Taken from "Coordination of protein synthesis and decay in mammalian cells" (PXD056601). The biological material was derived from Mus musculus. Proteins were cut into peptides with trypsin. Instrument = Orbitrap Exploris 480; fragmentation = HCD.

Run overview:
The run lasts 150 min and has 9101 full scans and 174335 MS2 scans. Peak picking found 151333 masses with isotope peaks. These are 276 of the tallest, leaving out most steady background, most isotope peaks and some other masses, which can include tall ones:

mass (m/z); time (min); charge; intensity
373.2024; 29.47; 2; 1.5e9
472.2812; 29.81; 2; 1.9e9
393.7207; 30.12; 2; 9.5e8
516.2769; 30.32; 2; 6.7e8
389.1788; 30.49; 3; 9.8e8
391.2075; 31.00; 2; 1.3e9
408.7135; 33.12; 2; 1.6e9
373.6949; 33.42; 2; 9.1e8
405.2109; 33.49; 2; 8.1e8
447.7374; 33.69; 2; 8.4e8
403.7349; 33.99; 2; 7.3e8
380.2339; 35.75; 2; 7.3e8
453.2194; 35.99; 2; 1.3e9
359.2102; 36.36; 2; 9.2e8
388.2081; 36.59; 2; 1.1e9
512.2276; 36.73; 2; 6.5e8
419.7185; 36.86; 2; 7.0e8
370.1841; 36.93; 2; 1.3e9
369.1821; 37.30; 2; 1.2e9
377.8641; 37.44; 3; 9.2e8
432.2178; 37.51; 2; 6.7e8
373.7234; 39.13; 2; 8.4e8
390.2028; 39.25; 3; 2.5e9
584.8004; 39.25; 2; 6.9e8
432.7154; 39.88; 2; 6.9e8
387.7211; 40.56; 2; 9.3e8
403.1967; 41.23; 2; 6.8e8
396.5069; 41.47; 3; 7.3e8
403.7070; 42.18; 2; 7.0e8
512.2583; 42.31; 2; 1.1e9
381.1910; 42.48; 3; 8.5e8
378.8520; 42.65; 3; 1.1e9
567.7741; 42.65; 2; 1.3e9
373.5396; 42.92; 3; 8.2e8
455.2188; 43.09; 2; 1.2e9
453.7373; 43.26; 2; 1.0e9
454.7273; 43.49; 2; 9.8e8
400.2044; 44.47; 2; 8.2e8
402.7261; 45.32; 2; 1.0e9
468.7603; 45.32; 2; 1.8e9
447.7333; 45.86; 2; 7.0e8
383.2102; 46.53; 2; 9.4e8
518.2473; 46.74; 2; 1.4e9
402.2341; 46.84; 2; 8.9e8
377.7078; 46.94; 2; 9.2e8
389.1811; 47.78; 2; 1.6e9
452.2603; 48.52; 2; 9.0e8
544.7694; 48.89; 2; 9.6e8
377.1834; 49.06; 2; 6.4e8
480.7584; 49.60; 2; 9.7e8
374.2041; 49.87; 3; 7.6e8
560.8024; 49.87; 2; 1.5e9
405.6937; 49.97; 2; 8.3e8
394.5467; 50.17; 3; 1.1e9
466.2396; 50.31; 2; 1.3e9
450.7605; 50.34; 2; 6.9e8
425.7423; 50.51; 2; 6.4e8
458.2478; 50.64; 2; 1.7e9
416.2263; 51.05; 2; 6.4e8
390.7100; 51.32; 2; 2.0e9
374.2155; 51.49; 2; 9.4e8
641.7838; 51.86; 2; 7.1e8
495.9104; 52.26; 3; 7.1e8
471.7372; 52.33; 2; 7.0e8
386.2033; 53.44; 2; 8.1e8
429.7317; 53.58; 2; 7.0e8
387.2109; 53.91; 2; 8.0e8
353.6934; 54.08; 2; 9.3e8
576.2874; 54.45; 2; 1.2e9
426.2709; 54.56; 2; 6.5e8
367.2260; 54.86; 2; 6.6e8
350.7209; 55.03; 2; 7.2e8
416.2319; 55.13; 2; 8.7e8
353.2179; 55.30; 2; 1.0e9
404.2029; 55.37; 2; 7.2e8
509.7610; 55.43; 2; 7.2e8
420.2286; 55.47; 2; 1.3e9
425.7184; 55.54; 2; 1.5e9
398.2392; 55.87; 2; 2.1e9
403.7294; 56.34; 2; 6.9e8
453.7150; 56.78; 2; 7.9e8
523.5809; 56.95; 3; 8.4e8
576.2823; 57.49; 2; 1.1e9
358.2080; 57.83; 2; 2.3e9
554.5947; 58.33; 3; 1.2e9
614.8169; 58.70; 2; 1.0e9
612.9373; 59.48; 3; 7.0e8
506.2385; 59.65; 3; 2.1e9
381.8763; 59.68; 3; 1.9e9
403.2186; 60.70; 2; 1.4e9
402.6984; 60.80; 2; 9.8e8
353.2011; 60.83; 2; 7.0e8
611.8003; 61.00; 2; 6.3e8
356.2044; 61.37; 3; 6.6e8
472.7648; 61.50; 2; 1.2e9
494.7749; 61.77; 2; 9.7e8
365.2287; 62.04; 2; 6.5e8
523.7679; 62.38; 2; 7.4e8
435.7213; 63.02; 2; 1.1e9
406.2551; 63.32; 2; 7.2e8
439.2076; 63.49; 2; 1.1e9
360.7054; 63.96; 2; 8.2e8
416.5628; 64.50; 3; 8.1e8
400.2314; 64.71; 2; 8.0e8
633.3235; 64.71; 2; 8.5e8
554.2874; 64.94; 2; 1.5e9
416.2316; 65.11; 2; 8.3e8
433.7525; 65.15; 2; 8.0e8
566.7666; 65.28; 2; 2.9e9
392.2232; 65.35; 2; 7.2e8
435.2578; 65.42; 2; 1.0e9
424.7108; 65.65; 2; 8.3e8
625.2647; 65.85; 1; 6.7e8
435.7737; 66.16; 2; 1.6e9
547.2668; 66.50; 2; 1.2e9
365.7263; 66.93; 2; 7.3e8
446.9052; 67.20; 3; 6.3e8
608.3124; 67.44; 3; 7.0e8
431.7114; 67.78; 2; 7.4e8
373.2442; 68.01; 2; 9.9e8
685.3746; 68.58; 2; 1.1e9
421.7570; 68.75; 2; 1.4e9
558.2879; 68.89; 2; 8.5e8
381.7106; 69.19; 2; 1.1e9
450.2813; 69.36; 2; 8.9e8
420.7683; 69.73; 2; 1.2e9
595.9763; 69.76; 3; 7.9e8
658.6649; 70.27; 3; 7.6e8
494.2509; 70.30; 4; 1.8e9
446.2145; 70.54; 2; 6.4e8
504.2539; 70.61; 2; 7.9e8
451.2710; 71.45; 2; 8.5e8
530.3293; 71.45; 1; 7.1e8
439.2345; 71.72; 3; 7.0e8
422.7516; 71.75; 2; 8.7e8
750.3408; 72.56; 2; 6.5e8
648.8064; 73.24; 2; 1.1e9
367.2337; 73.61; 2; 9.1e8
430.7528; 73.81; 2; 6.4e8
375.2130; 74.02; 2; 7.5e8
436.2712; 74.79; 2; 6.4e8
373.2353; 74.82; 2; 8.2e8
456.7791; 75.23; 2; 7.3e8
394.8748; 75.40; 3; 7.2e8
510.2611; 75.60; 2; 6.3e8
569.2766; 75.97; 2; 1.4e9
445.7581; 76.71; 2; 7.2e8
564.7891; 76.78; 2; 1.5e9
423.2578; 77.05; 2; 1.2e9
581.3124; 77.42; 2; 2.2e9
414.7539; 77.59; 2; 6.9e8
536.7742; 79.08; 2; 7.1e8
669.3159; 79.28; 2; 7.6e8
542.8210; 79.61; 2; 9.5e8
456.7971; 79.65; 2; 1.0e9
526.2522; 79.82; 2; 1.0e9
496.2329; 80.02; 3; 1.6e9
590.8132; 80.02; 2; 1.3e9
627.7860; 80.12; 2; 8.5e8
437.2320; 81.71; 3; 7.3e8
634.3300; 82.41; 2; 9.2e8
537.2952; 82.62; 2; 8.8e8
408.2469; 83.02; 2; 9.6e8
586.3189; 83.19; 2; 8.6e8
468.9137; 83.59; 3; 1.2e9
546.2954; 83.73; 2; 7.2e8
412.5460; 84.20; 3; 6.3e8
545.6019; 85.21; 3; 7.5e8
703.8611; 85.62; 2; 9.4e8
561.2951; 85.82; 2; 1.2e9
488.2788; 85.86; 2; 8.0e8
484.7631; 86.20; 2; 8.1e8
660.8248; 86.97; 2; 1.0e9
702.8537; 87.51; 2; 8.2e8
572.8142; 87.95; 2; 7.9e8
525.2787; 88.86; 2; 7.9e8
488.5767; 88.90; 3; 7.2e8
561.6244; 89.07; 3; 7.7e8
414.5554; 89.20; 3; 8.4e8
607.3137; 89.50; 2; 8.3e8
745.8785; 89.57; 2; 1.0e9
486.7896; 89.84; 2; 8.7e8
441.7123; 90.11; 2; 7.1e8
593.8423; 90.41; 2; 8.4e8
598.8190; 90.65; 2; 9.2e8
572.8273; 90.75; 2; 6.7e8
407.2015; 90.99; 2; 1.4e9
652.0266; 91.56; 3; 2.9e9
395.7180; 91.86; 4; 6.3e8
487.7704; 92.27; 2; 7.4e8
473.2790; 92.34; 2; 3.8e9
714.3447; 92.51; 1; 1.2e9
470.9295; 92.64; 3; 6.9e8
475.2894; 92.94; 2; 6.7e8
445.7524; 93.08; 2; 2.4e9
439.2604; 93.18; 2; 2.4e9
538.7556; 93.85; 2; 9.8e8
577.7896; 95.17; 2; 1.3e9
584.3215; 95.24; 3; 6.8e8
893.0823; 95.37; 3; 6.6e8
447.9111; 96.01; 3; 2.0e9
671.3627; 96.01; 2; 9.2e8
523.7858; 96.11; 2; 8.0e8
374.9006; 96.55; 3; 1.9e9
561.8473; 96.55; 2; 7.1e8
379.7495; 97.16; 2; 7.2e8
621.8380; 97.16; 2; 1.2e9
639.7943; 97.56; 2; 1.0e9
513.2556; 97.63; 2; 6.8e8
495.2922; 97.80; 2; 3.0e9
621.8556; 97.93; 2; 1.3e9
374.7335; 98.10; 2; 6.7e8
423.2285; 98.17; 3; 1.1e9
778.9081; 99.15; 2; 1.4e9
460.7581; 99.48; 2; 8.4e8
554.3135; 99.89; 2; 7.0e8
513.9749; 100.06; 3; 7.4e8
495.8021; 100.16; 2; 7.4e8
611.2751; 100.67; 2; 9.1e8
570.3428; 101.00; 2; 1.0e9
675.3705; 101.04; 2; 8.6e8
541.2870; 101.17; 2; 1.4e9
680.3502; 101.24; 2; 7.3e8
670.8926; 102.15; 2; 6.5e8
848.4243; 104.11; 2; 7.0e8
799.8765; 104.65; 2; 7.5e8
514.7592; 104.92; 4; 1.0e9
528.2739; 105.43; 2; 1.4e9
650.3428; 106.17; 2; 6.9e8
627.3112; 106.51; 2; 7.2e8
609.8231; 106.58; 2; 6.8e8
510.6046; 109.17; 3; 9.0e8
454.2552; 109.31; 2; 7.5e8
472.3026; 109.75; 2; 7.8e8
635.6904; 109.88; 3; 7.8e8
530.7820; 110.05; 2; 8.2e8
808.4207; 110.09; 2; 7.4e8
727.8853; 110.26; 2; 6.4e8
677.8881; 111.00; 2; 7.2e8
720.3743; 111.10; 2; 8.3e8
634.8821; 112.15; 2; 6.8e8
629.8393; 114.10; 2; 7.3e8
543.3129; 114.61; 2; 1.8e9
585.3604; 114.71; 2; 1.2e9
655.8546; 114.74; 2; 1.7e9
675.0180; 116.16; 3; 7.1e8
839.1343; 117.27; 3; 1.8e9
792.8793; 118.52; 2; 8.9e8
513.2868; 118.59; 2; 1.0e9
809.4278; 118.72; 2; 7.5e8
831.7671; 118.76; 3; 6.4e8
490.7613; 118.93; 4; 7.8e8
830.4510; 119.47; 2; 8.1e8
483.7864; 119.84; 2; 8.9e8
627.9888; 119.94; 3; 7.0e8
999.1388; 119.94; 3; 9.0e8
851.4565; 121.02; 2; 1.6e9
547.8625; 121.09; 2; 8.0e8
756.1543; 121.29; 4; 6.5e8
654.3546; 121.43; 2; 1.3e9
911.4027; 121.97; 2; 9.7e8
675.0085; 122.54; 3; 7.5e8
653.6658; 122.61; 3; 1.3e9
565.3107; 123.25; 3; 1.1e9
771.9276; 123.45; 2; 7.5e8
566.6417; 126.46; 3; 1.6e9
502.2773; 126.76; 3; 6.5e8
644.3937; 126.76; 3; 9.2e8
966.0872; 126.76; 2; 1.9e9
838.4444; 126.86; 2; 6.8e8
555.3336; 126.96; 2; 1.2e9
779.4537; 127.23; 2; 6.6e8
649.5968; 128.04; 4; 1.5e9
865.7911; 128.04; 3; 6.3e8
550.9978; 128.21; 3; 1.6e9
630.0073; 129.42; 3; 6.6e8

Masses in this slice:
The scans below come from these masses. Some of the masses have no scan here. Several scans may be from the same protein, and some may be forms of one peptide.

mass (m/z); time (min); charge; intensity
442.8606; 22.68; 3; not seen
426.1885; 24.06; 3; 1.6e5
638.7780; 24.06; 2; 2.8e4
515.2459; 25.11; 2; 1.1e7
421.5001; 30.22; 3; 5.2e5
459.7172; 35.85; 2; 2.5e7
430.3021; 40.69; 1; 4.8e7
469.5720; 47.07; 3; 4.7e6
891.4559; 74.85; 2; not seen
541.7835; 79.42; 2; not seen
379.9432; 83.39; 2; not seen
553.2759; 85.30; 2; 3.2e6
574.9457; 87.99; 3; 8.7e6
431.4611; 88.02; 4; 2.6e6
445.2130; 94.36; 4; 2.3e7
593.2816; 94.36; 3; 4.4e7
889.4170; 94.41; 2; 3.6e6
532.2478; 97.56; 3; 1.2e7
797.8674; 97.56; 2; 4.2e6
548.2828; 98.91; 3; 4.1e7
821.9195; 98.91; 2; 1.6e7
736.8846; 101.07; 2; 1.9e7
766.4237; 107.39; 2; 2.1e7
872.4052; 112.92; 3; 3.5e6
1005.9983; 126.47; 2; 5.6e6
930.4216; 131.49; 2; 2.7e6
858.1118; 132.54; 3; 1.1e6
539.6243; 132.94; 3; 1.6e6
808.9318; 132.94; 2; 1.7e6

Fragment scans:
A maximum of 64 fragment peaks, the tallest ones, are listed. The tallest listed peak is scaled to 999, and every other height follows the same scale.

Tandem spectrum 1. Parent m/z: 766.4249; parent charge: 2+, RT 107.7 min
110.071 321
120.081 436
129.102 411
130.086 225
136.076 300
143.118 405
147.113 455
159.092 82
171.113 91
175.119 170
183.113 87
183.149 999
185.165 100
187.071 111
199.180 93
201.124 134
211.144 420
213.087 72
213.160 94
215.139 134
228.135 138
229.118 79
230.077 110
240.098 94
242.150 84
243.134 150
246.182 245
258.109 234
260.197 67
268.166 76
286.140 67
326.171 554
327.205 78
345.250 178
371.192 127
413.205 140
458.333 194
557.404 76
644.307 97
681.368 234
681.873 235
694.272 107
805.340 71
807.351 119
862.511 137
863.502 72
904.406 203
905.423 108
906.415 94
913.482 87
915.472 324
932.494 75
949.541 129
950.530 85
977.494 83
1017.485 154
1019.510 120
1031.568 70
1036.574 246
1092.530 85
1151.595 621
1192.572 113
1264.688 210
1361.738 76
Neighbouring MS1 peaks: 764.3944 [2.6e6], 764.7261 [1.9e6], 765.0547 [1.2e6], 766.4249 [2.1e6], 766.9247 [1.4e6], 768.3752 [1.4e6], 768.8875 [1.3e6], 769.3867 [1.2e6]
Ranked matches:
1. GIPLDSSSSMVIVVK	99%
From: a variant or close relative of Myoferlin (Myof, Q69ZN7)
Assigned peaks:
147.113 → y1
246.182 → y2
345.250 → y3
458.333 → y4
557.404 → y5
862.511 → y8
949.541 → y9
1036.574 → y10
1151.595 → y11
1264.688 → y12
1361.738 → y13
681.368 → y13++
171.113 → b2
268.166 → b3
129.102 → y1-H2O
130.086 → y1-NH3
143.118 → a2
326.171 → int. PLD
413.205 → int. PLDS
681.873 → y13++ isotope

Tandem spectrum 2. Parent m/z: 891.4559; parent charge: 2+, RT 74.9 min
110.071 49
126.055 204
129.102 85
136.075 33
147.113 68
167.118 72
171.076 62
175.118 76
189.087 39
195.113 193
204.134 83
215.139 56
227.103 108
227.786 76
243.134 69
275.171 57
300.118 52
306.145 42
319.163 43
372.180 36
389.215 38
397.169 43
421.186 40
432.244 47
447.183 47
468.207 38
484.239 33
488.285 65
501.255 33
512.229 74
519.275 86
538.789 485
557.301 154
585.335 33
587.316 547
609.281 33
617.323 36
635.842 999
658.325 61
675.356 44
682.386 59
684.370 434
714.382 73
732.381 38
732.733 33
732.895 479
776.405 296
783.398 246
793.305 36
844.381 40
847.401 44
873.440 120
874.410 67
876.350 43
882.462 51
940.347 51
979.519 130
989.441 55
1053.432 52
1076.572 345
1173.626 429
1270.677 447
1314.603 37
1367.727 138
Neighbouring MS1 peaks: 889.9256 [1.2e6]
Ranked matches:
1. STEPPPPPPVPEPANAGK	99%
From: General transcription factor II-I (Gtf2i, Q9ESZ8)
Assigned peaks:
147.113 → y1
204.134 → y2
275.171 → y3
389.215 → y4
557.301 → y6
783.398 → y8
882.462 → y9
979.519 → y10
1076.572 → y11
538.789 → y11++
1173.626 → y12
587.316 → y12++
1270.677 → y13
635.842 → y13++
1367.727 → y14
684.370 → y14++
732.895 → y15++
189.087 → b2
512.229 → b5
609.281 → b6
129.102 → y1-H2O
171.076 → b2-H2O
300.118 → b3-H2O
397.169 → b4-H2O
484.239 → a5
167.118 → int. PP-CO
195.113 → int. PP
227.103 → int. EP
488.285 → int. PPPPV
585.335 → int. PPPPPV

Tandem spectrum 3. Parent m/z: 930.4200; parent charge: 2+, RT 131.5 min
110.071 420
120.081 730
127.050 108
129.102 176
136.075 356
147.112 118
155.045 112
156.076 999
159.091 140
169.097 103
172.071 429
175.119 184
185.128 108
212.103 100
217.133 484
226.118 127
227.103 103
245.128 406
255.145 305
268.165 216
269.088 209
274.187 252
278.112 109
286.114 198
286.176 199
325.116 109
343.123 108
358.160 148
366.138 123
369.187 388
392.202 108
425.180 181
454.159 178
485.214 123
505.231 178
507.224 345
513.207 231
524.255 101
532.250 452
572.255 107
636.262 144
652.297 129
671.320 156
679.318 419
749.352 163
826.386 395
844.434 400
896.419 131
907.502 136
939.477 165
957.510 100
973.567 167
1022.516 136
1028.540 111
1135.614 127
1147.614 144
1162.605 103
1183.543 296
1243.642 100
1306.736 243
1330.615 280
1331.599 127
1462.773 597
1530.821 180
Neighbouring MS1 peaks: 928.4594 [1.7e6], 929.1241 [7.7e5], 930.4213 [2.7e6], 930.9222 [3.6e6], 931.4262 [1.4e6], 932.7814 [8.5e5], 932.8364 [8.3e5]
Ranked matches:
1. GNNPFFDELFFYNVH	99%
From: Myoferlin (Myof, Q69ZN7)
Assigned peaks:
156.076 → y1
255.145 → y2
369.187 → y3
532.250 → y4
679.318 → y5
826.386 → y6
939.477 → y7
1183.543 → y9
1330.615 → y10
172.071 → b2
286.114 → b3
155.045 → b2-NH3
269.088 → b3-NH3
366.138 → b4-NH3
513.207 → b5-NH3
212.103 → int. NP
217.133 → int. PF-CO
245.128 → int. PF
278.112 → int. YN
358.160 → int. DEL
425.180 → int. FYN
505.231 → int. FDEL
507.224 → int. PFFD
636.262 → int. PFFDE
749.352 → int. PFFDEL
110.071 → immonium H
120.081 → immonium F
136.075 → immonium Y

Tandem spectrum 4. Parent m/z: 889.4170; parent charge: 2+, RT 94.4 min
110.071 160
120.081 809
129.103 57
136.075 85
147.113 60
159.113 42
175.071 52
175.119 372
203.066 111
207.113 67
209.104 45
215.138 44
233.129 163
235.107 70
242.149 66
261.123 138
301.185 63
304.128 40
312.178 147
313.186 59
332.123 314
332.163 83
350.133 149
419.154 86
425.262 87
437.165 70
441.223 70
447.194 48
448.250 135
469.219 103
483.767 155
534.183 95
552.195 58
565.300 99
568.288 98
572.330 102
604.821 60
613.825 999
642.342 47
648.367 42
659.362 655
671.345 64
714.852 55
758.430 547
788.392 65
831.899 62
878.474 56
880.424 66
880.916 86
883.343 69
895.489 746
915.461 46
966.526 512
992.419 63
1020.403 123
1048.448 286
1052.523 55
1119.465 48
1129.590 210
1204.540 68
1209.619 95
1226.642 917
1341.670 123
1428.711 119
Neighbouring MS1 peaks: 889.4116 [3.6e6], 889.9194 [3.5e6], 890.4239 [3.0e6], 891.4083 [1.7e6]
Ranked matches:
1. DSFSDPYAHVSFLHR	99%
From: Myoferlin (Myof, Q69ZN7)
Assigned peaks:
175.119 → y1
312.178 → y2
425.262 → y3
572.330 → y4
659.362 → y5
758.430 → y6
895.489 → y7
448.250 → y7++
966.526 → y8
483.767 → y8++
1129.590 → y9
565.300 → y9++
1226.642 → y10
613.825 → y10++
1341.670 → y11
671.345 → y11++
1428.711 → y12
714.852 → y12++
788.392 → y13++
831.899 → y14++
203.066 → b2
350.133 → b3
437.165 → b4
552.195 → b5
883.343 → b8
1020.403 → b9
1119.465 → b10
642.342 → y5-NH3
1209.619 → y10-NH3
604.821 → y10-H2O++
332.123 → b3-H2O
419.154 → b4-H2O
534.183 → b5-H2O
175.071 → a2
207.113 → int. SF-CO
209.104 → int. AH
233.129 → int. PY-CO
235.107 → int. SF
261.123 → int. PY
332.163 → int. PYA
469.219 → int. PYAH
568.288 → int. PYAHV
110.071 → immonium H
120.081 → immonium F
136.075 → immonium Y

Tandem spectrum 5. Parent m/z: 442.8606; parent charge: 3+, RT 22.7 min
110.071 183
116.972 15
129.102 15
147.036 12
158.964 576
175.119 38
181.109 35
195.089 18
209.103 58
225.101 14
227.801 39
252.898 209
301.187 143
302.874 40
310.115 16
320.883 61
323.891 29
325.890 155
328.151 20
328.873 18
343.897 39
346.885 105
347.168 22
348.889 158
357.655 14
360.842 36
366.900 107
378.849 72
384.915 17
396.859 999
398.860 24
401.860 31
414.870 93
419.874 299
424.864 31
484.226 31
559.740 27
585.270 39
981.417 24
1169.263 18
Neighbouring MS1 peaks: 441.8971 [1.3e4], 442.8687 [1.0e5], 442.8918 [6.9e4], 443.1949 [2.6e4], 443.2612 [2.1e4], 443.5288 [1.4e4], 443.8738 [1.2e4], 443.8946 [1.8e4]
Ranked matches:
1. HAHGDSHTHGDR	90%
From: Zinc transporter SLC39A7 (Slc39a7, Q31125)
Assigned peaks:
175.119 → y1
347.168 → y3
484.226 → y4
585.270 → y5
981.417 → y9
559.740 → y10++
209.103 → b2
328.151 → b3-H2O
181.109 → a2
110.071 → immonium H

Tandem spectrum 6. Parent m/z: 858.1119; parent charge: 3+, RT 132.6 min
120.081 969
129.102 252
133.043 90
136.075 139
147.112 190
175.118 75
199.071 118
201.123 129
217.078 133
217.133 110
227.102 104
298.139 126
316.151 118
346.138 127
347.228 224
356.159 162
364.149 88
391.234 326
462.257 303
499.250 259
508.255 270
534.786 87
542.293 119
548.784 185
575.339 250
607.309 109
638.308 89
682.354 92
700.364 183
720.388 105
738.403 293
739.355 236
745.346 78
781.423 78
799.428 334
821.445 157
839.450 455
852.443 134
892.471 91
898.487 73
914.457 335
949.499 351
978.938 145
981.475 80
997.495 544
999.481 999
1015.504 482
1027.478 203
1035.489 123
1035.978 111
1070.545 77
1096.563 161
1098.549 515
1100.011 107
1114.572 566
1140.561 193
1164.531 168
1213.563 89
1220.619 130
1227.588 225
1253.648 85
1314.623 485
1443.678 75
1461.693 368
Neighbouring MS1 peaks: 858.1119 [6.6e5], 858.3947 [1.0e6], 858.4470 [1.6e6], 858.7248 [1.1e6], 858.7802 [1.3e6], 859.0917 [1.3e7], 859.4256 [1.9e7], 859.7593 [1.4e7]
Ranked matches:
1. C(pyrocam)IVVEEGKEILVGDVGATITDPFK	70%
2. none of these	30%
From: Destrin (Dstn, Q9R0P5), if the peptide is right
Assigned peaks:
147.112 → y1
391.234 → y3
607.309 → y5
720.388 → y6
821.445 → y7
892.471 → y8
949.499 → y9
1220.619 → y12
356.159 → b3
1027.478 → b9
1140.561 → b10
1253.648 → b11
129.102 → y1-H2O
999.481 → a9
852.443 → precursor-NH3+++
120.081 → immonium F

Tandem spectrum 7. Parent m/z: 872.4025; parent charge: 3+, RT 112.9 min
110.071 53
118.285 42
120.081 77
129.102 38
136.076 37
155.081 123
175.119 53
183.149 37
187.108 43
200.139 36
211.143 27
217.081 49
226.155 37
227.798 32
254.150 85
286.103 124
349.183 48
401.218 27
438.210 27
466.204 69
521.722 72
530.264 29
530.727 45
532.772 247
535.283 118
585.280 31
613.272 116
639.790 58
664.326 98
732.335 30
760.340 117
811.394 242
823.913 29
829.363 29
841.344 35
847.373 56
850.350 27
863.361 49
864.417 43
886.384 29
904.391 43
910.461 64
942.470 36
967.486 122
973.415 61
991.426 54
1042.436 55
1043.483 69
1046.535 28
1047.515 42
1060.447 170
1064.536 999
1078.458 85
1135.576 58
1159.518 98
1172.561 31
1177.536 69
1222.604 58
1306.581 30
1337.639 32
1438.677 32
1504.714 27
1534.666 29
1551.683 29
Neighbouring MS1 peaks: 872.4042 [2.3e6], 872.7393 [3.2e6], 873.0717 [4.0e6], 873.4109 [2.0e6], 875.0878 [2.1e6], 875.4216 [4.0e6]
Ranked matches:
1. DVNHFFSGSSVTDSAPGVFESVSSR	99%
From: Oxysterol-binding protein-related protein 3 (Osbpl3, Q9DBS9)
Assigned peaks:
175.119 → y1
349.183 → y3
535.283 → y5
664.326 → y6
811.394 → y7
910.461 → y8
967.486 → y9
1064.536 → y10
532.772 → y10++
1135.576 → y11
1222.604 → y12
1337.639 → y13
1438.677 → y14
466.204 → b4
613.272 → b5
760.340 → b6
847.373 → b7
904.391 → b8
991.426 → b9
1078.458 → b10
1177.536 → b11
639.790 → b12++
1551.683 → b15
1046.535 → y10-H2O
1047.515 → y10-NH3
829.363 → b7-H2O
886.384 → b8-H2O
973.415 → b9-H2O
1060.447 → b10-H2O
530.727 → b10-H2O++
1159.518 → b11-H2O
187.108 → a2
438.210 → a4
585.280 → a5
155.081 → int. PG
217.081 → int. TD
254.150 → int. PGV
401.218 → int. PGVF
530.264 → int. PGVFE
110.071 → immonium H
120.081 → immonium F

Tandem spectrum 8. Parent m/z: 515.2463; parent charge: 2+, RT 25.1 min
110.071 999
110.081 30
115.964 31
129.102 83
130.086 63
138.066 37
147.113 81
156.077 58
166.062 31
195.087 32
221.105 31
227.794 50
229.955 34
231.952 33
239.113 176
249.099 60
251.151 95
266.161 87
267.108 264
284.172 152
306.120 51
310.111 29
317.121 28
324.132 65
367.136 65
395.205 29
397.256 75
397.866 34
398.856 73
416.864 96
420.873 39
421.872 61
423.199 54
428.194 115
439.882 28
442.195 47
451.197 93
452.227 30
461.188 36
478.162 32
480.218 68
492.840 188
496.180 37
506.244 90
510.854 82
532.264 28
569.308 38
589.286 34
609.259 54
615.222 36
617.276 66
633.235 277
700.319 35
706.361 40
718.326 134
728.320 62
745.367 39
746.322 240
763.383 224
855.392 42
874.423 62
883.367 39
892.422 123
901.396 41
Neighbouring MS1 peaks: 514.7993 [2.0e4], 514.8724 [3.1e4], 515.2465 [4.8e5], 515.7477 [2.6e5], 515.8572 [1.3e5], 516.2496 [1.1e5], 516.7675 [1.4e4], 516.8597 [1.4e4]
Ranked matches:
1. HEGHGDLHK	99%
From: Zinc transporter SLC39A7 (Slc39a7, Q31125)
Assigned peaks:
147.113 → y1
284.172 → y2
397.256 → y3
569.308 → y5
706.361 → y6
763.383 → y7
892.422 → y8
267.108 → b2
324.132 → b3
461.188 → b4
633.235 → b6
317.121 → b6++
746.322 → b7
883.367 → b8
442.195 → b8++
129.102 → y1-H2O
130.086 → y1-NH3
266.161 → y2-H2O
745.367 → y7-H2O
874.423 → y8-H2O
249.099 → b2-H2O
306.120 → b3-H2O
615.222 → b6-H2O
728.320 → b7-H2O
239.113 → a2
718.326 → a7
506.244 → precursor-H2O++
195.087 → int. GH
251.151 → int. LH
367.136 → int. GHGD
423.199 → int. HGDL
110.071 → immonium H

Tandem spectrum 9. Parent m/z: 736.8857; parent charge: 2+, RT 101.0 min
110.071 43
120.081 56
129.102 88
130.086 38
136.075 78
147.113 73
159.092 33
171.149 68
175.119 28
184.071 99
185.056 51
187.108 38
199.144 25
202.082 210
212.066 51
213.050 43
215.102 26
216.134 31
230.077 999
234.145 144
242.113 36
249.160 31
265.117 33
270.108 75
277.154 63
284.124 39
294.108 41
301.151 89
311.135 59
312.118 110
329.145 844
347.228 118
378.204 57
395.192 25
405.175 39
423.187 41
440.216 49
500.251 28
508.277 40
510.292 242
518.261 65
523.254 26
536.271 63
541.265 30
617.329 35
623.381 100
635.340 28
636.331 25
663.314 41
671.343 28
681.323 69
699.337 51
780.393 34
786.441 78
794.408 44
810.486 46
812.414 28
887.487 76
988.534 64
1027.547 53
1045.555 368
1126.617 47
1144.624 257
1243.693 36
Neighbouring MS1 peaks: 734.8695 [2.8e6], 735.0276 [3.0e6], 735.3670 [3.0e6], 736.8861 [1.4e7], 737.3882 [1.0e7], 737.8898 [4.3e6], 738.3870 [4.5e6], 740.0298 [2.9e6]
Ranked matches:
1. NDVVGTTYLYLSK	99%
From: Myoferlin (Myof, Q69ZN7)
Assigned peaks:
147.113 → y1
234.145 → y2
347.228 → y3
510.292 → y4
623.381 → y5
786.441 → y6
887.487 → y7
988.534 → y8
1045.555 → y9
1144.624 → y10
1243.693 → y11
230.077 → b2
329.145 → b3
129.102 → y1-H2O
130.086 → y1-NH3
216.134 → y2-H2O
1027.547 → y9-H2O
1126.617 → y10-H2O
212.066 → b2-H2O
213.050 → b2-NH3
311.135 → b3-H2O
312.118 → b3-NH3
202.082 → a2
301.151 → a3
171.149 → int. VV-CO
187.108 → int. DV-CO
199.144 → int. VV
215.102 → int. DV
249.160 → int. YL-CO
265.117 → int. TY
277.154 → int. YL
378.204 → int. TYL
423.187 → int. GTTY
440.216 → int. YLY
541.265 → int. TYLY
136.075 → immonium Y

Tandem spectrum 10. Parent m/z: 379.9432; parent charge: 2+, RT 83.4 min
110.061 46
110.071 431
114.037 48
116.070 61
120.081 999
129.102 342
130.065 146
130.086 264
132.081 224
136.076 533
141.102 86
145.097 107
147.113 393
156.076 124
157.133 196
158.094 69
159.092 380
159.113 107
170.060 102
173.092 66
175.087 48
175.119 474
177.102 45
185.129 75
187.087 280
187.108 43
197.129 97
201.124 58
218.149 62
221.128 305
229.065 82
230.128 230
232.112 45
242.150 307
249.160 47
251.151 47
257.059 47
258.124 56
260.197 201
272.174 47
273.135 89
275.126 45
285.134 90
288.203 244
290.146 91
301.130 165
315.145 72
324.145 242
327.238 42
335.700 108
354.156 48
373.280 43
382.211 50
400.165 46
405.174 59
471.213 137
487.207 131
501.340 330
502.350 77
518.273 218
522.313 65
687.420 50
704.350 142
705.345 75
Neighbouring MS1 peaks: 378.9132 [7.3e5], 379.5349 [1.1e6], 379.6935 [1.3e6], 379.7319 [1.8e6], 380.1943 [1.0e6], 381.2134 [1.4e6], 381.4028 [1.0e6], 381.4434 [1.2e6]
Ranked matches: no confident match

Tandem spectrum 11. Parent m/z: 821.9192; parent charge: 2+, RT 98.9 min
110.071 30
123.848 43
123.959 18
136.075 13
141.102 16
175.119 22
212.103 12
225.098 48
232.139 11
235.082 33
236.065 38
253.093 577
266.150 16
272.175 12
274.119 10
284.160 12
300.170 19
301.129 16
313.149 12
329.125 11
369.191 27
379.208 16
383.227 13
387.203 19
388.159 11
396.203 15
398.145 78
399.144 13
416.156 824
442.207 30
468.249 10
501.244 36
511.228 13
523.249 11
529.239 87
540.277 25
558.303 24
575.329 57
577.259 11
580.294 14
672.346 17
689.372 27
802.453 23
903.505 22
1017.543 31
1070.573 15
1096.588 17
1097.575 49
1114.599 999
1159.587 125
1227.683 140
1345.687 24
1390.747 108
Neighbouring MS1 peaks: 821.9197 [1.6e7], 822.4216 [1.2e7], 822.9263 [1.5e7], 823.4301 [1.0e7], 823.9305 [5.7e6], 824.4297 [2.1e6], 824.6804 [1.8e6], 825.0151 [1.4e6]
Ranked matches:
1. DHYIPNTLNPVFGR	99%
From: Myoferlin (Myof, Q69ZN7)
Assigned peaks:
175.119 → y1
232.139 → y2
379.208 → y3
575.329 → y5
689.372 → y6
802.453 → y7
903.505 → y8
1017.543 → y9
1114.599 → y10
1227.683 → y11
1390.747 → y12
253.093 → b2
416.156 → b3
529.239 → b4
558.303 → y5-NH3
672.346 → y6-NH3
1096.588 → y10-H2O
1097.575 → y10-NH3
235.082 → b2-H2O
398.145 → b3-H2O
511.228 → b4-H2O
225.098 → a2
388.159 → a3
501.244 → a4
212.103 → int. PN
301.129 → int. HY
313.149 → int. PNT
540.277 → int. PNTLN
110.071 → immonium H
136.075 → immonium Y

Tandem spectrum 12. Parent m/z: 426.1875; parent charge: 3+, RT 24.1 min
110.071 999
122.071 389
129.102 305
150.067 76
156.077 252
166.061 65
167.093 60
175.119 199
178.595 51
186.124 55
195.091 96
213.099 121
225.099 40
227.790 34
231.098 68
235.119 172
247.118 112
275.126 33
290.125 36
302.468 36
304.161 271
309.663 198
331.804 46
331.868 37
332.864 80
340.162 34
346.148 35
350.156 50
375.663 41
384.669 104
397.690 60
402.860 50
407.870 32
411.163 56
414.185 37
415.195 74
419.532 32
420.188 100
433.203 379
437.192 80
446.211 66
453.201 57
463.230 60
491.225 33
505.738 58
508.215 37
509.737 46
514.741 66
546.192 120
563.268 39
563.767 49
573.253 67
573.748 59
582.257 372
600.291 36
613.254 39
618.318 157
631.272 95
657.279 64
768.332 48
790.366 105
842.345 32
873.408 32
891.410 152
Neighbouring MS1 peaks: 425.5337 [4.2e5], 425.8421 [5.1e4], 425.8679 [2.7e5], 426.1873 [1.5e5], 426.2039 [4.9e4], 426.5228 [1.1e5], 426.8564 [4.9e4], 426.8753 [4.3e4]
Ranked matches:
1. EELHHGHSHGH	99%
From: Zinc transporter SLC39A7 (Slc39a7, Q31125)
Assigned peaks:
156.077 → y1
213.099 → y2
350.156 → y3
437.192 → y4
631.272 → y6
768.332 → y7
384.669 → y7++
453.201 → y8++
302.468 → y8+++
509.737 → y9++
340.162 → y9+++
613.254 → y6-H2O
375.663 → y7-H2O++
491.225 → b4-H2O
231.098 → a2
420.188 → precursor-H2O+++
110.071 → immonium H

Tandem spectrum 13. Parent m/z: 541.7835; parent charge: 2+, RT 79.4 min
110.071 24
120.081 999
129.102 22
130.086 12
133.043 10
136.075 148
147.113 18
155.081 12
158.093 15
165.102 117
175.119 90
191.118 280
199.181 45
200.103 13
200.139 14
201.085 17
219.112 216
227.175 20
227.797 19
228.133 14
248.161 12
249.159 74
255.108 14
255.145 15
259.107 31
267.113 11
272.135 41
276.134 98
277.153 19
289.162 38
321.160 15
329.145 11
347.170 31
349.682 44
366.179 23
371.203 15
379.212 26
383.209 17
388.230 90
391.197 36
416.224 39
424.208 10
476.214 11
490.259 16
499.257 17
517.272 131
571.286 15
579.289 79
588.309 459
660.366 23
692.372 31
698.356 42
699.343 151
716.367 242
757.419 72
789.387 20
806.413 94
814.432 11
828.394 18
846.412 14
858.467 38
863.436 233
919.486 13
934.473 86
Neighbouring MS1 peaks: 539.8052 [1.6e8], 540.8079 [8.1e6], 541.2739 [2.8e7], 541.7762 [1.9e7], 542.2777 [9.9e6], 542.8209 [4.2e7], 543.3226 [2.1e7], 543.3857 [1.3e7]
Ranked matches:
1. YLNLYGSPR	90%
From: Myoferlin (Myof, Q69ZN7)
Assigned peaks:
175.119 → y1
416.224 → y4
579.289 → y5
692.372 → y6
806.413 → y7
919.486 → y8
277.153 → b2
391.197 → b3
158.093 → y1-NH3
255.145 → y2-NH3
200.103 → y4-NH3++
789.387 → y7-NH3
249.159 → a2
136.075 → immonium Y

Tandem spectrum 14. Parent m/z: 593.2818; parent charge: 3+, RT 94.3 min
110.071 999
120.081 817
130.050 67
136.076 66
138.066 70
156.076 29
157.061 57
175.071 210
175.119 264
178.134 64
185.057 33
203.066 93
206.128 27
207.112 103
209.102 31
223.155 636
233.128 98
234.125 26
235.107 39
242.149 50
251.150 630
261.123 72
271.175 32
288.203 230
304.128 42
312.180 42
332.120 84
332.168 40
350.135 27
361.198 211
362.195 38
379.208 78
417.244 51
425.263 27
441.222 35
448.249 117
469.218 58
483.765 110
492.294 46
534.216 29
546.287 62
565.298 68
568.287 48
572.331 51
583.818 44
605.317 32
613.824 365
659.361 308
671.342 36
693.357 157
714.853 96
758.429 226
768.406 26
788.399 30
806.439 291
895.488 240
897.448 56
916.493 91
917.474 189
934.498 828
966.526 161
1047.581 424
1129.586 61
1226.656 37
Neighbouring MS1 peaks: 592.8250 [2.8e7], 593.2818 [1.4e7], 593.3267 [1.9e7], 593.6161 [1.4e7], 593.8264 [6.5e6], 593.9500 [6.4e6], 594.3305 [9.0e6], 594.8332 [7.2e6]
Same neutral mass as scan 4, at another charge and at about the same time. The peaks in common include that scan's y7++, y8, y8++, y9, y9++, y10++, y11++ and y12++.
Ranked matches:
1. DSFSDPYAHVSFLHR	99%
From: Myoferlin (Myof, Q69ZN7)
Assigned peaks:
175.119 → y1
312.180 → y2
425.263 → y3
572.331 → y4
659.361 → y5
758.429 → y6
895.488 → y7
448.249 → y7++
966.526 → y8
483.765 → y8++
1129.586 → y9
565.298 → y9++
613.824 → y10++
671.342 → y11++
714.853 → y12++
203.066 → b2
350.135 → b3
605.317 → y10-NH3++
185.057 → b2-H2O
175.071 → a2
207.112 → int. SF-CO
209.102 → int. AH
223.155 → int. LH-CO
233.128 → int. PY-CO
235.107 → int. SF
251.150 → int. LH
261.123 → int. PY
469.218 → int. PYAH
568.287 → int. PYAHV
110.071 → immonium H
120.081 → immonium F
136.076 → immonium Y

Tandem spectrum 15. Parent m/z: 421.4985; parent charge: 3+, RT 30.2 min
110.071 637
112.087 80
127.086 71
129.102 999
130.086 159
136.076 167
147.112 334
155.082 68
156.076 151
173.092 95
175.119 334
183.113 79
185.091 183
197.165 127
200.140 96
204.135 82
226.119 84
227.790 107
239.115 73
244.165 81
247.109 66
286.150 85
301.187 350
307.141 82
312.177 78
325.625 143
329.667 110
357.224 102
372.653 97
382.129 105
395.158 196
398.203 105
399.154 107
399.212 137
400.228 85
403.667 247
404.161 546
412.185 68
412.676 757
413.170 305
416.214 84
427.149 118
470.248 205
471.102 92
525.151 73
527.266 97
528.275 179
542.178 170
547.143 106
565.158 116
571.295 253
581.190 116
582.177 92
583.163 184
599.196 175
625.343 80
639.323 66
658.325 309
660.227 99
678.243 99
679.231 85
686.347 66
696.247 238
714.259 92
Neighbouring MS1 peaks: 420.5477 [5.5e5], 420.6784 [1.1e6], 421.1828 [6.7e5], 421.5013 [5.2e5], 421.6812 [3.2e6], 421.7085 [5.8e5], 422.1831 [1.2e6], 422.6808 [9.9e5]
Ranked matches:
1. NLNDDSC(cam)HC(cam)K	60%
2. none of these	40%
From: Oxysterol-binding protein-related protein 3 (Osbpl3, Q9DBS9), if the peptide is right
Assigned peaks:
147.112 → y1
307.141 → y2
129.102 → y1-H2O
130.086 → y1-NH3
200.140 → a2
110.071 → immonium H

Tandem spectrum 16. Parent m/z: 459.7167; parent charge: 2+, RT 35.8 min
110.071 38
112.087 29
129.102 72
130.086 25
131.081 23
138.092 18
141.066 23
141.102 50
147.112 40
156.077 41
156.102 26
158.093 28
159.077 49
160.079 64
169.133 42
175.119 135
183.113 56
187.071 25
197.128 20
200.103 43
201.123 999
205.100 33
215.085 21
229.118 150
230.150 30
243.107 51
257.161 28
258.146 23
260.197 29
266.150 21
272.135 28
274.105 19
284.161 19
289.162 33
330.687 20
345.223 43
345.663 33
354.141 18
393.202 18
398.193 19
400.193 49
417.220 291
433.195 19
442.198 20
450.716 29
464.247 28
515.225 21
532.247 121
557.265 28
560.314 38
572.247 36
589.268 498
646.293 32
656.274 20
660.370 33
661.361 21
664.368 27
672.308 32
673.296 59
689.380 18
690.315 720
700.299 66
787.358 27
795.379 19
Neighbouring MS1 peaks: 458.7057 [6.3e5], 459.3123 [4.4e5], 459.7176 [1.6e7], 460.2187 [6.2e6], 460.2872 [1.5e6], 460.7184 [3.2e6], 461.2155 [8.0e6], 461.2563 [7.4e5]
Ranked matches:
1. DLTGDQNR	99%
From: a variant or close relative of Myoferlin (Myof, Q69ZN7)
Assigned peaks:
175.119 → y1
289.162 → y2
417.220 → y3
532.247 → y4
589.268 → y5
690.315 → y6
345.663 → y6++
229.118 → b2
158.093 → y1-NH3
272.135 → y2-NH3
400.193 → y3-NH3
515.225 → y4-NH3
572.247 → y5-NH3
672.308 → y6-H2O
673.296 → y6-NH3
393.202 → y7-H2O++
201.123 → a2
450.716 → precursor-H2O++
131.081 → int. TG-CO
141.066 → int. TG-H2O
159.077 → int. TG
243.107 → int. QN
274.105 → int. TGD
112.087 → immonium R-NH3

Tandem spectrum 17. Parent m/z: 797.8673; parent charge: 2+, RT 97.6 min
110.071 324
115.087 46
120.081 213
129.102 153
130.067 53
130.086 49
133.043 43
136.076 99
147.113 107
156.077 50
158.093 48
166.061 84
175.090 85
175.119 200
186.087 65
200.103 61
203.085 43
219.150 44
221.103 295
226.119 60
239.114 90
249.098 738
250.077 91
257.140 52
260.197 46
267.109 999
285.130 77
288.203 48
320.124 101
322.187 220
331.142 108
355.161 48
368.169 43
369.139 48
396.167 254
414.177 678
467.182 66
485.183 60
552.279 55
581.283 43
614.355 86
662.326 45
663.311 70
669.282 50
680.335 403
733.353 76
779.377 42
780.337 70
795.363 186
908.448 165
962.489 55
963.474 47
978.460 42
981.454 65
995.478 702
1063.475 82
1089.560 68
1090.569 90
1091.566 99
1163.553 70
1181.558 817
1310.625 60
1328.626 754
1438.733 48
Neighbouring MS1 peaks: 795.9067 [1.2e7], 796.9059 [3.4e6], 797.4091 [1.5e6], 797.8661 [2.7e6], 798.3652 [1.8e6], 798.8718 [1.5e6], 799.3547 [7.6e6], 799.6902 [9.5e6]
Ranked matches:
1. EHFWSIDQTEFR	99%
From: Myoferlin (Myof, Q69ZN7)
Assigned peaks:
175.119 → y1
322.187 → y2
552.279 → y4
680.335 → y5
795.363 → y6
908.448 → y7
995.478 → y8
1181.558 → y9
1328.626 → y10
733.353 → y11++
267.109 → b2
414.177 → b3
158.093 → y1-NH3
662.326 → y5-H2O
663.311 → y5-NH3
978.460 → y8-NH3
1163.553 → y9-H2O
1310.625 → y10-H2O
249.098 → b2-H2O
396.167 → b3-H2O
669.282 → b5-H2O
239.114 → a2
110.071 → immonium H
120.081 → immonium F

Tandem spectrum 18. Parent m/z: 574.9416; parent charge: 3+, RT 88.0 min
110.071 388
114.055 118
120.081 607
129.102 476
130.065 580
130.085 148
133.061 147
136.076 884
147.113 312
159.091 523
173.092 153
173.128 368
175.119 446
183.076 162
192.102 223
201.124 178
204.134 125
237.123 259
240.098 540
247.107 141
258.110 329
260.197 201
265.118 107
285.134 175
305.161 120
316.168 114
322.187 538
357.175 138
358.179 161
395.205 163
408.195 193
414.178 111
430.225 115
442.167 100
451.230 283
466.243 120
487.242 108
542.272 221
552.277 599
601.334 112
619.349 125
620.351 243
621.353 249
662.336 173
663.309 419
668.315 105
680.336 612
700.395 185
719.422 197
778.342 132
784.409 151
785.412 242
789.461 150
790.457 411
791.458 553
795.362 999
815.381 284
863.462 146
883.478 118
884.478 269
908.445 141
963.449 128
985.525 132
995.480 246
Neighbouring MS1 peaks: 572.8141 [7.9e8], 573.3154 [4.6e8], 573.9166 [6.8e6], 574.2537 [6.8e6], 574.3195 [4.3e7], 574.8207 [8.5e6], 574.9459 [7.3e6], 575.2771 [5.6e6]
Compared with scan 17, this peptide measures about 128.08 Da heavier. The peaks in common include that scan's y1, y2, y4, y5, y6, y7 and y8. Shifted by that mass: scan 17's b3 to 542.272 (b4 here).
Ranked matches:
1. KEHFWSIDQTEFR	90%
From: Myoferlin (Myof, Q69ZN7)
Assigned peaks:
175.119 → y1
322.187 → y2
451.230 → y3
552.277 → y4
680.336 → y5
795.362 → y6
908.445 → y7
995.480 → y8
395.205 → b3
542.272 → b4
815.381 → b6
408.195 → b6++
305.161 → y2-NH3
663.309 → y5-NH3
778.342 → y6-NH3
173.128 → int. SI-CO
201.124 → int. SI
285.134 → int. HF
357.175 → int. IDQ
414.178 → int. EHF
110.071 → immonium H
120.081 → immonium F
159.091 → immonium W

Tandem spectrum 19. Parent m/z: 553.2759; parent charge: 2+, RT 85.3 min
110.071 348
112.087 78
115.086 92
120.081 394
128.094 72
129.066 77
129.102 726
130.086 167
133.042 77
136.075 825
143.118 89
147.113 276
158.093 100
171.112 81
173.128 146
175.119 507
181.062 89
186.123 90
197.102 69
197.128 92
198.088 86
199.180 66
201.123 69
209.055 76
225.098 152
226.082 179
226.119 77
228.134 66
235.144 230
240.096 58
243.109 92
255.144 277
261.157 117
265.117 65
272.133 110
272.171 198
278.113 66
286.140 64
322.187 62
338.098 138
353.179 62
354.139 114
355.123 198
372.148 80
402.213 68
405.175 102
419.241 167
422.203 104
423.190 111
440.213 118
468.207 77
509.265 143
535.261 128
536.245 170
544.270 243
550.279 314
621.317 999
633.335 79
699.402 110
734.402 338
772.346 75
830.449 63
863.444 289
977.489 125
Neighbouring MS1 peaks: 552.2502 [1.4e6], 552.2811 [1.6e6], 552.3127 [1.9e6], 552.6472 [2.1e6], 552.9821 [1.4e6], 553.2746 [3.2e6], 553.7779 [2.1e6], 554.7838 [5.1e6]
Ranked matches:
1. QNEIAMFPR	99%
From: Oxysterol-binding protein-related protein 3 (Osbpl3, Q9DBS9)
Assigned peaks:
175.119 → y1
272.171 → y2
419.241 → y3
550.279 → y4
621.317 → y5
734.402 → y6
863.444 → y7
977.489 → y8
243.109 → b2
372.148 → b3
158.093 → y1-NH3
255.144 → y2-NH3
402.213 → y3-NH3
225.098 → b2-H2O
226.082 → b2-NH3
354.139 → b3-H2O
355.123 → b3-NH3
468.207 → b4-NH3
544.270 → precursor-H2O++
112.087 → immonium R-NH3
120.081 → immonium F

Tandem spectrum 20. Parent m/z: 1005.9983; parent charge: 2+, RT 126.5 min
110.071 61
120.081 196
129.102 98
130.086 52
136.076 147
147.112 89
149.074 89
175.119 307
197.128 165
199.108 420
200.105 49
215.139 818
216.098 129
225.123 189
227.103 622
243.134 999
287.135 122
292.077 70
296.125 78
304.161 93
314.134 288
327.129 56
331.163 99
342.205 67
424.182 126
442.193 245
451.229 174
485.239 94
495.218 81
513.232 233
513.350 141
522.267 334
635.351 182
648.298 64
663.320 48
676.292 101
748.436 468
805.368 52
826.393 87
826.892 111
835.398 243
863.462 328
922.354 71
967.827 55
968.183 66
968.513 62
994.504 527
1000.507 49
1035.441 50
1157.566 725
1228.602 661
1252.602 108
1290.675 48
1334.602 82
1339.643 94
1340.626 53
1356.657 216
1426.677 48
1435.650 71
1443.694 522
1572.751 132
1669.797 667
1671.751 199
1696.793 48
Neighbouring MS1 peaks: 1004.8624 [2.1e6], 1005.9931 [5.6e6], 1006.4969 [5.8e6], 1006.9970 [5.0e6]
Ranked matches:
1. ELVPESQAYMDLLAFER	99%
From: SWI/SNF-related matrix-associated actin-dependent regulator of chromatin subfamily D member 2 (Smarcd2, Q99JR8) (or a close relative)
Assigned peaks:
175.119 → y1
304.161 → y2
451.229 → y3
522.267 → y4
635.351 → y5
748.436 → y6
863.462 → y7
994.504 → y8
1157.566 → y9
1228.602 → y10
1356.657 → y11
1443.694 → y12
1669.797 → y14
835.398 → y14++
243.134 → b2
342.205 → b3
287.135 → y2-NH3
1339.643 → y11-NH3
1426.677 → y12-NH3
826.393 → y14-H2O++
826.892 → y14-NH3++
225.123 → b2-H2O
215.139 → a2
197.128 → int. VP
199.108 → int. PE-CO
216.098 → int. SQ
227.103 → int. PE
296.125 → int. PES-H2O
314.134 → int. PES
442.193 → int. PESQ
513.232 → int. PESQA
676.292 → int. PESQAY
120.081 → immonium F
136.076 → immonium Y

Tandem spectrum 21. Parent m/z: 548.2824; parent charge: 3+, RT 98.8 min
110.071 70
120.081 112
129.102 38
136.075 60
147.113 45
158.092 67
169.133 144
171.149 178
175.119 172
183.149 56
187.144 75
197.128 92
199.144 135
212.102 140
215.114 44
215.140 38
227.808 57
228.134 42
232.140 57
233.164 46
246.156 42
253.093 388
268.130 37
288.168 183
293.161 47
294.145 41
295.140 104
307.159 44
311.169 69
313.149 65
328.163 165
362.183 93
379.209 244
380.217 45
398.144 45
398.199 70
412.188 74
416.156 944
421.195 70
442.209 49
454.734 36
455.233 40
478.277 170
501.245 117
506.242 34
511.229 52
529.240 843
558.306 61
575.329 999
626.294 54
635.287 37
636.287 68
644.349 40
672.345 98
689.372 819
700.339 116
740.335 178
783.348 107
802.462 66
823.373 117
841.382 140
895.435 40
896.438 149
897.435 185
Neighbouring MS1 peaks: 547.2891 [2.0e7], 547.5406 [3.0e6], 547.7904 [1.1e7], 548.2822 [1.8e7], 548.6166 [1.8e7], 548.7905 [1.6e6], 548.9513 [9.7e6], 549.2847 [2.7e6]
Same neutral mass as scan 11, in a different charge state and at about the same time. Shared peaks include scan 11's b3, b4, y1, y2, y3, y5, y6 and y7.
Ranked matches:
1. DHYIPNTLNPVFGR	99%
From: Myoferlin (Myof, Q69ZN7)
Assigned peaks:
175.119 → y1
232.140 → y2
379.209 → y3
478.277 → y4
575.329 → y5
288.168 → y5++
689.372 → y6
802.462 → y7
253.093 → b2
416.156 → b3
529.240 → b4
626.294 → b5
740.335 → b6
841.382 → b7
421.195 → b7++
158.092 → y1-NH3
215.114 → y2-NH3
362.183 → y3-NH3
558.306 → y5-NH3
672.345 → y6-NH3
398.144 → b3-H2O
511.229 → b4-H2O
823.373 → b7-H2O
412.188 → b7-H2O++
501.245 → a4
169.133 → int. PV-CO
187.144 → int. TL-CO
197.128 → int. PV
212.102 → int. PN
215.140 → int. TL
228.134 → int. LN
295.140 → int. PNT-H2O
311.169 → int. NPV
313.149 → int. PNT
110.071 → immonium H
120.081 → immonium F
136.075 → immonium Y

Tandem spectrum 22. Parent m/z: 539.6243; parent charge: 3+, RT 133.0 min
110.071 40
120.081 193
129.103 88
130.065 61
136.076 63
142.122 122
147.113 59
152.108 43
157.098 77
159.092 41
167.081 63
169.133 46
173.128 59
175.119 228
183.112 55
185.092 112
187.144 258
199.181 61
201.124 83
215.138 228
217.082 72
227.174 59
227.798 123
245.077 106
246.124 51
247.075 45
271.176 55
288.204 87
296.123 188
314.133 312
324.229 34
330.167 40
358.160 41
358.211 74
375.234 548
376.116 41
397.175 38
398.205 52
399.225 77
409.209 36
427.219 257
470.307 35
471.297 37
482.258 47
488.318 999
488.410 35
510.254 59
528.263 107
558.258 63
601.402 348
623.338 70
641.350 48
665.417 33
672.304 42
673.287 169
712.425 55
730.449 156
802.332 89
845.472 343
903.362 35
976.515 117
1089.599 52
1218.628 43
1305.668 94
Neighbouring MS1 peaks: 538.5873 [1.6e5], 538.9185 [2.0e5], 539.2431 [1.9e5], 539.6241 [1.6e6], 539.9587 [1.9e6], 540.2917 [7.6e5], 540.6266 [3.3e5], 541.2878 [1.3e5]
Ranked matches:
1. ITPSELMDEIISIR	99%
From: Myoferlin (Myof, Q69ZN7)
Assigned peaks:
175.119 → y1
288.204 → y2
375.234 → y3
488.318 → y4
601.402 → y5
730.449 → y6
845.472 → y7
976.515 → y8
1089.599 → y9
1218.628 → y10
1305.668 → y11
215.138 → b2
399.225 → b4
528.263 → b5
641.350 → b6
271.176 → y2-NH3
358.211 → y3-NH3
470.307 → y4-H2O
471.297 → y4-NH3
712.425 → y6-H2O
510.254 → b5-H2O
623.338 → b6-H2O
187.144 → a2
157.098 → int. PS-CO
167.081 → int. PS-H2O
173.128 → int. IS-CO
183.112 → int. IS-H2O
185.092 → int. PS
199.181 → int. II-CO
201.124 → int. IS
217.082 → int. SE
227.174 → int. II
245.077 → int. DE
247.075 → int. MD
296.123 → int. PSE-H2O
314.133 → int. PSE
330.167 → int. SEL
358.160 → int. DEI
376.116 → int. MDE
427.219 → int. PSEL
558.258 → int. PSELM
673.287 → int. PSELMD

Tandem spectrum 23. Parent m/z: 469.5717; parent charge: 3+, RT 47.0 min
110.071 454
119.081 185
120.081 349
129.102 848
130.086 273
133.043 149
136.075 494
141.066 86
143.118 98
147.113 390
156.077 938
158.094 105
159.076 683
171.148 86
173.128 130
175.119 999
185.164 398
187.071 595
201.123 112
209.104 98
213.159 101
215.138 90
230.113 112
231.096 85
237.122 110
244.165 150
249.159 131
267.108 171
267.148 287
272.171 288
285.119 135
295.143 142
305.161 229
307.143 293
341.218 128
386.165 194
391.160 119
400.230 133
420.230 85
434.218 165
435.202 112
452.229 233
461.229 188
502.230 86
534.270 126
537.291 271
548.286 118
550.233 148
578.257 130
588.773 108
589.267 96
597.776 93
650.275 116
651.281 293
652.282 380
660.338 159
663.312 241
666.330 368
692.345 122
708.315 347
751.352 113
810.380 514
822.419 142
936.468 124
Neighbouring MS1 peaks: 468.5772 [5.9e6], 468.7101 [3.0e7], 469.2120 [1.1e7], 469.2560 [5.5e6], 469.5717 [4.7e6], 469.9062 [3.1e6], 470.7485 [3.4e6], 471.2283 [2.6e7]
Ranked matches:
1. VLEENGVEHQPR	99%
From: Oxysterol-binding protein-related protein 3 (Osbpl3, Q9DBS9)
Assigned peaks:
175.119 → y1
272.171 → y2
400.230 → y3
537.291 → y4
666.330 → y5
822.419 → y7
936.468 → y8
597.776 → y10++
213.159 → b2
158.094 → y1-NH3
588.773 → y10-H2O++
589.267 → y10-NH3++
185.164 → a2
110.071 → immonium H

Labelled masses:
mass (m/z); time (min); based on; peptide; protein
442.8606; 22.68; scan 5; HAHGDSHTHGDR; Slc39a7
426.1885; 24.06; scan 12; EELHHGHSHGH; Slc39a7
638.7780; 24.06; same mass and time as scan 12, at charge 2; EELHHGHSHGH; Slc39a7
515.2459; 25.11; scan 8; HEGHGDLHK; Slc39a7
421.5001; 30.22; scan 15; NLNDDSC(cam)HC(cam)K (uncertain); Osbpl3, if the peptide is right
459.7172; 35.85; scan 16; DLTGDQNR; a variant or close relative of Myof
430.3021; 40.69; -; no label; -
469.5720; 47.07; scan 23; VLEENGVEHQPR; Osbpl3
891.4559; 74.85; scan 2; STEPPPPPPVPEPANAGK; Gtf2i
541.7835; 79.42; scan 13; YLNLYGSPR; Myof
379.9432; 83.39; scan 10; no label; -
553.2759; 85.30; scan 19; QNEIAMFPR; Osbpl3
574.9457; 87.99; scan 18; KEHFWSIDQTEFR; Myof
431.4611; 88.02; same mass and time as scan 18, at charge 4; KEHFWSIDQTEFR; Myof
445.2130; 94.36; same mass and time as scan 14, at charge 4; DSFSDPYAHVSFLHR; Myof
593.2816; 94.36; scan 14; DSFSDPYAHVSFLHR; Myof
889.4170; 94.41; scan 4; DSFSDPYAHVSFLHR; Myof
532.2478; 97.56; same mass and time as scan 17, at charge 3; EHFWSIDQTEFR; Myof
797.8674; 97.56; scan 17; EHFWSIDQTEFR; Myof
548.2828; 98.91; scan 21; DHYIPNTLNPVFGR; Myof
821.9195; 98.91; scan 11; DHYIPNTLNPVFGR; Myof
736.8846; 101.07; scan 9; NDVVGTTYLYLSK; Myof
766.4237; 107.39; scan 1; GIPLDSSSSMVIVVK; a variant or close relative of Myof
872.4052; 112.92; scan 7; DVNHFFSGSSVTDSAPGVFESVSSR; Osbpl3
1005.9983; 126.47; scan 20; ELVPESQAYMDLLAFER; Smarcd2 (or a close relative)
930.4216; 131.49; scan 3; GNNPFFDELFFYNVH; Myof
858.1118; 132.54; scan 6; C(pyrocam)IVVEEGKEILVGDVGATITDPFK (uncertain); Dstn, if the peptide is right
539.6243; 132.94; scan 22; ITPSELMDEIISIR; Myof
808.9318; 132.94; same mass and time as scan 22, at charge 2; ITPSELMDEIISIR; Myof

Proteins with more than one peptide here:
- Scans 1, 3, 4, 9, 11, 13, 14, 16, 17, 18, 21 and 22: 10 peptides of Myoferlin (Myof, Q69ZN7) or of its close relatives.
- Scans 5, 8 and 12: 3 peptides of Zinc transporter SLC39A7 (Slc39a7, Q31125). These scans cover residues 28-36, 93-103 and 262-273 of its 476 residues.
- Scans 7, 19 and 23: 3 peptides of Oxysterol-binding protein-related protein 3 (Osbpl3, Q9DBS9). These scans cover residues 148-181 and 810-821 of its 855 residues. Scan 15 may belong here too.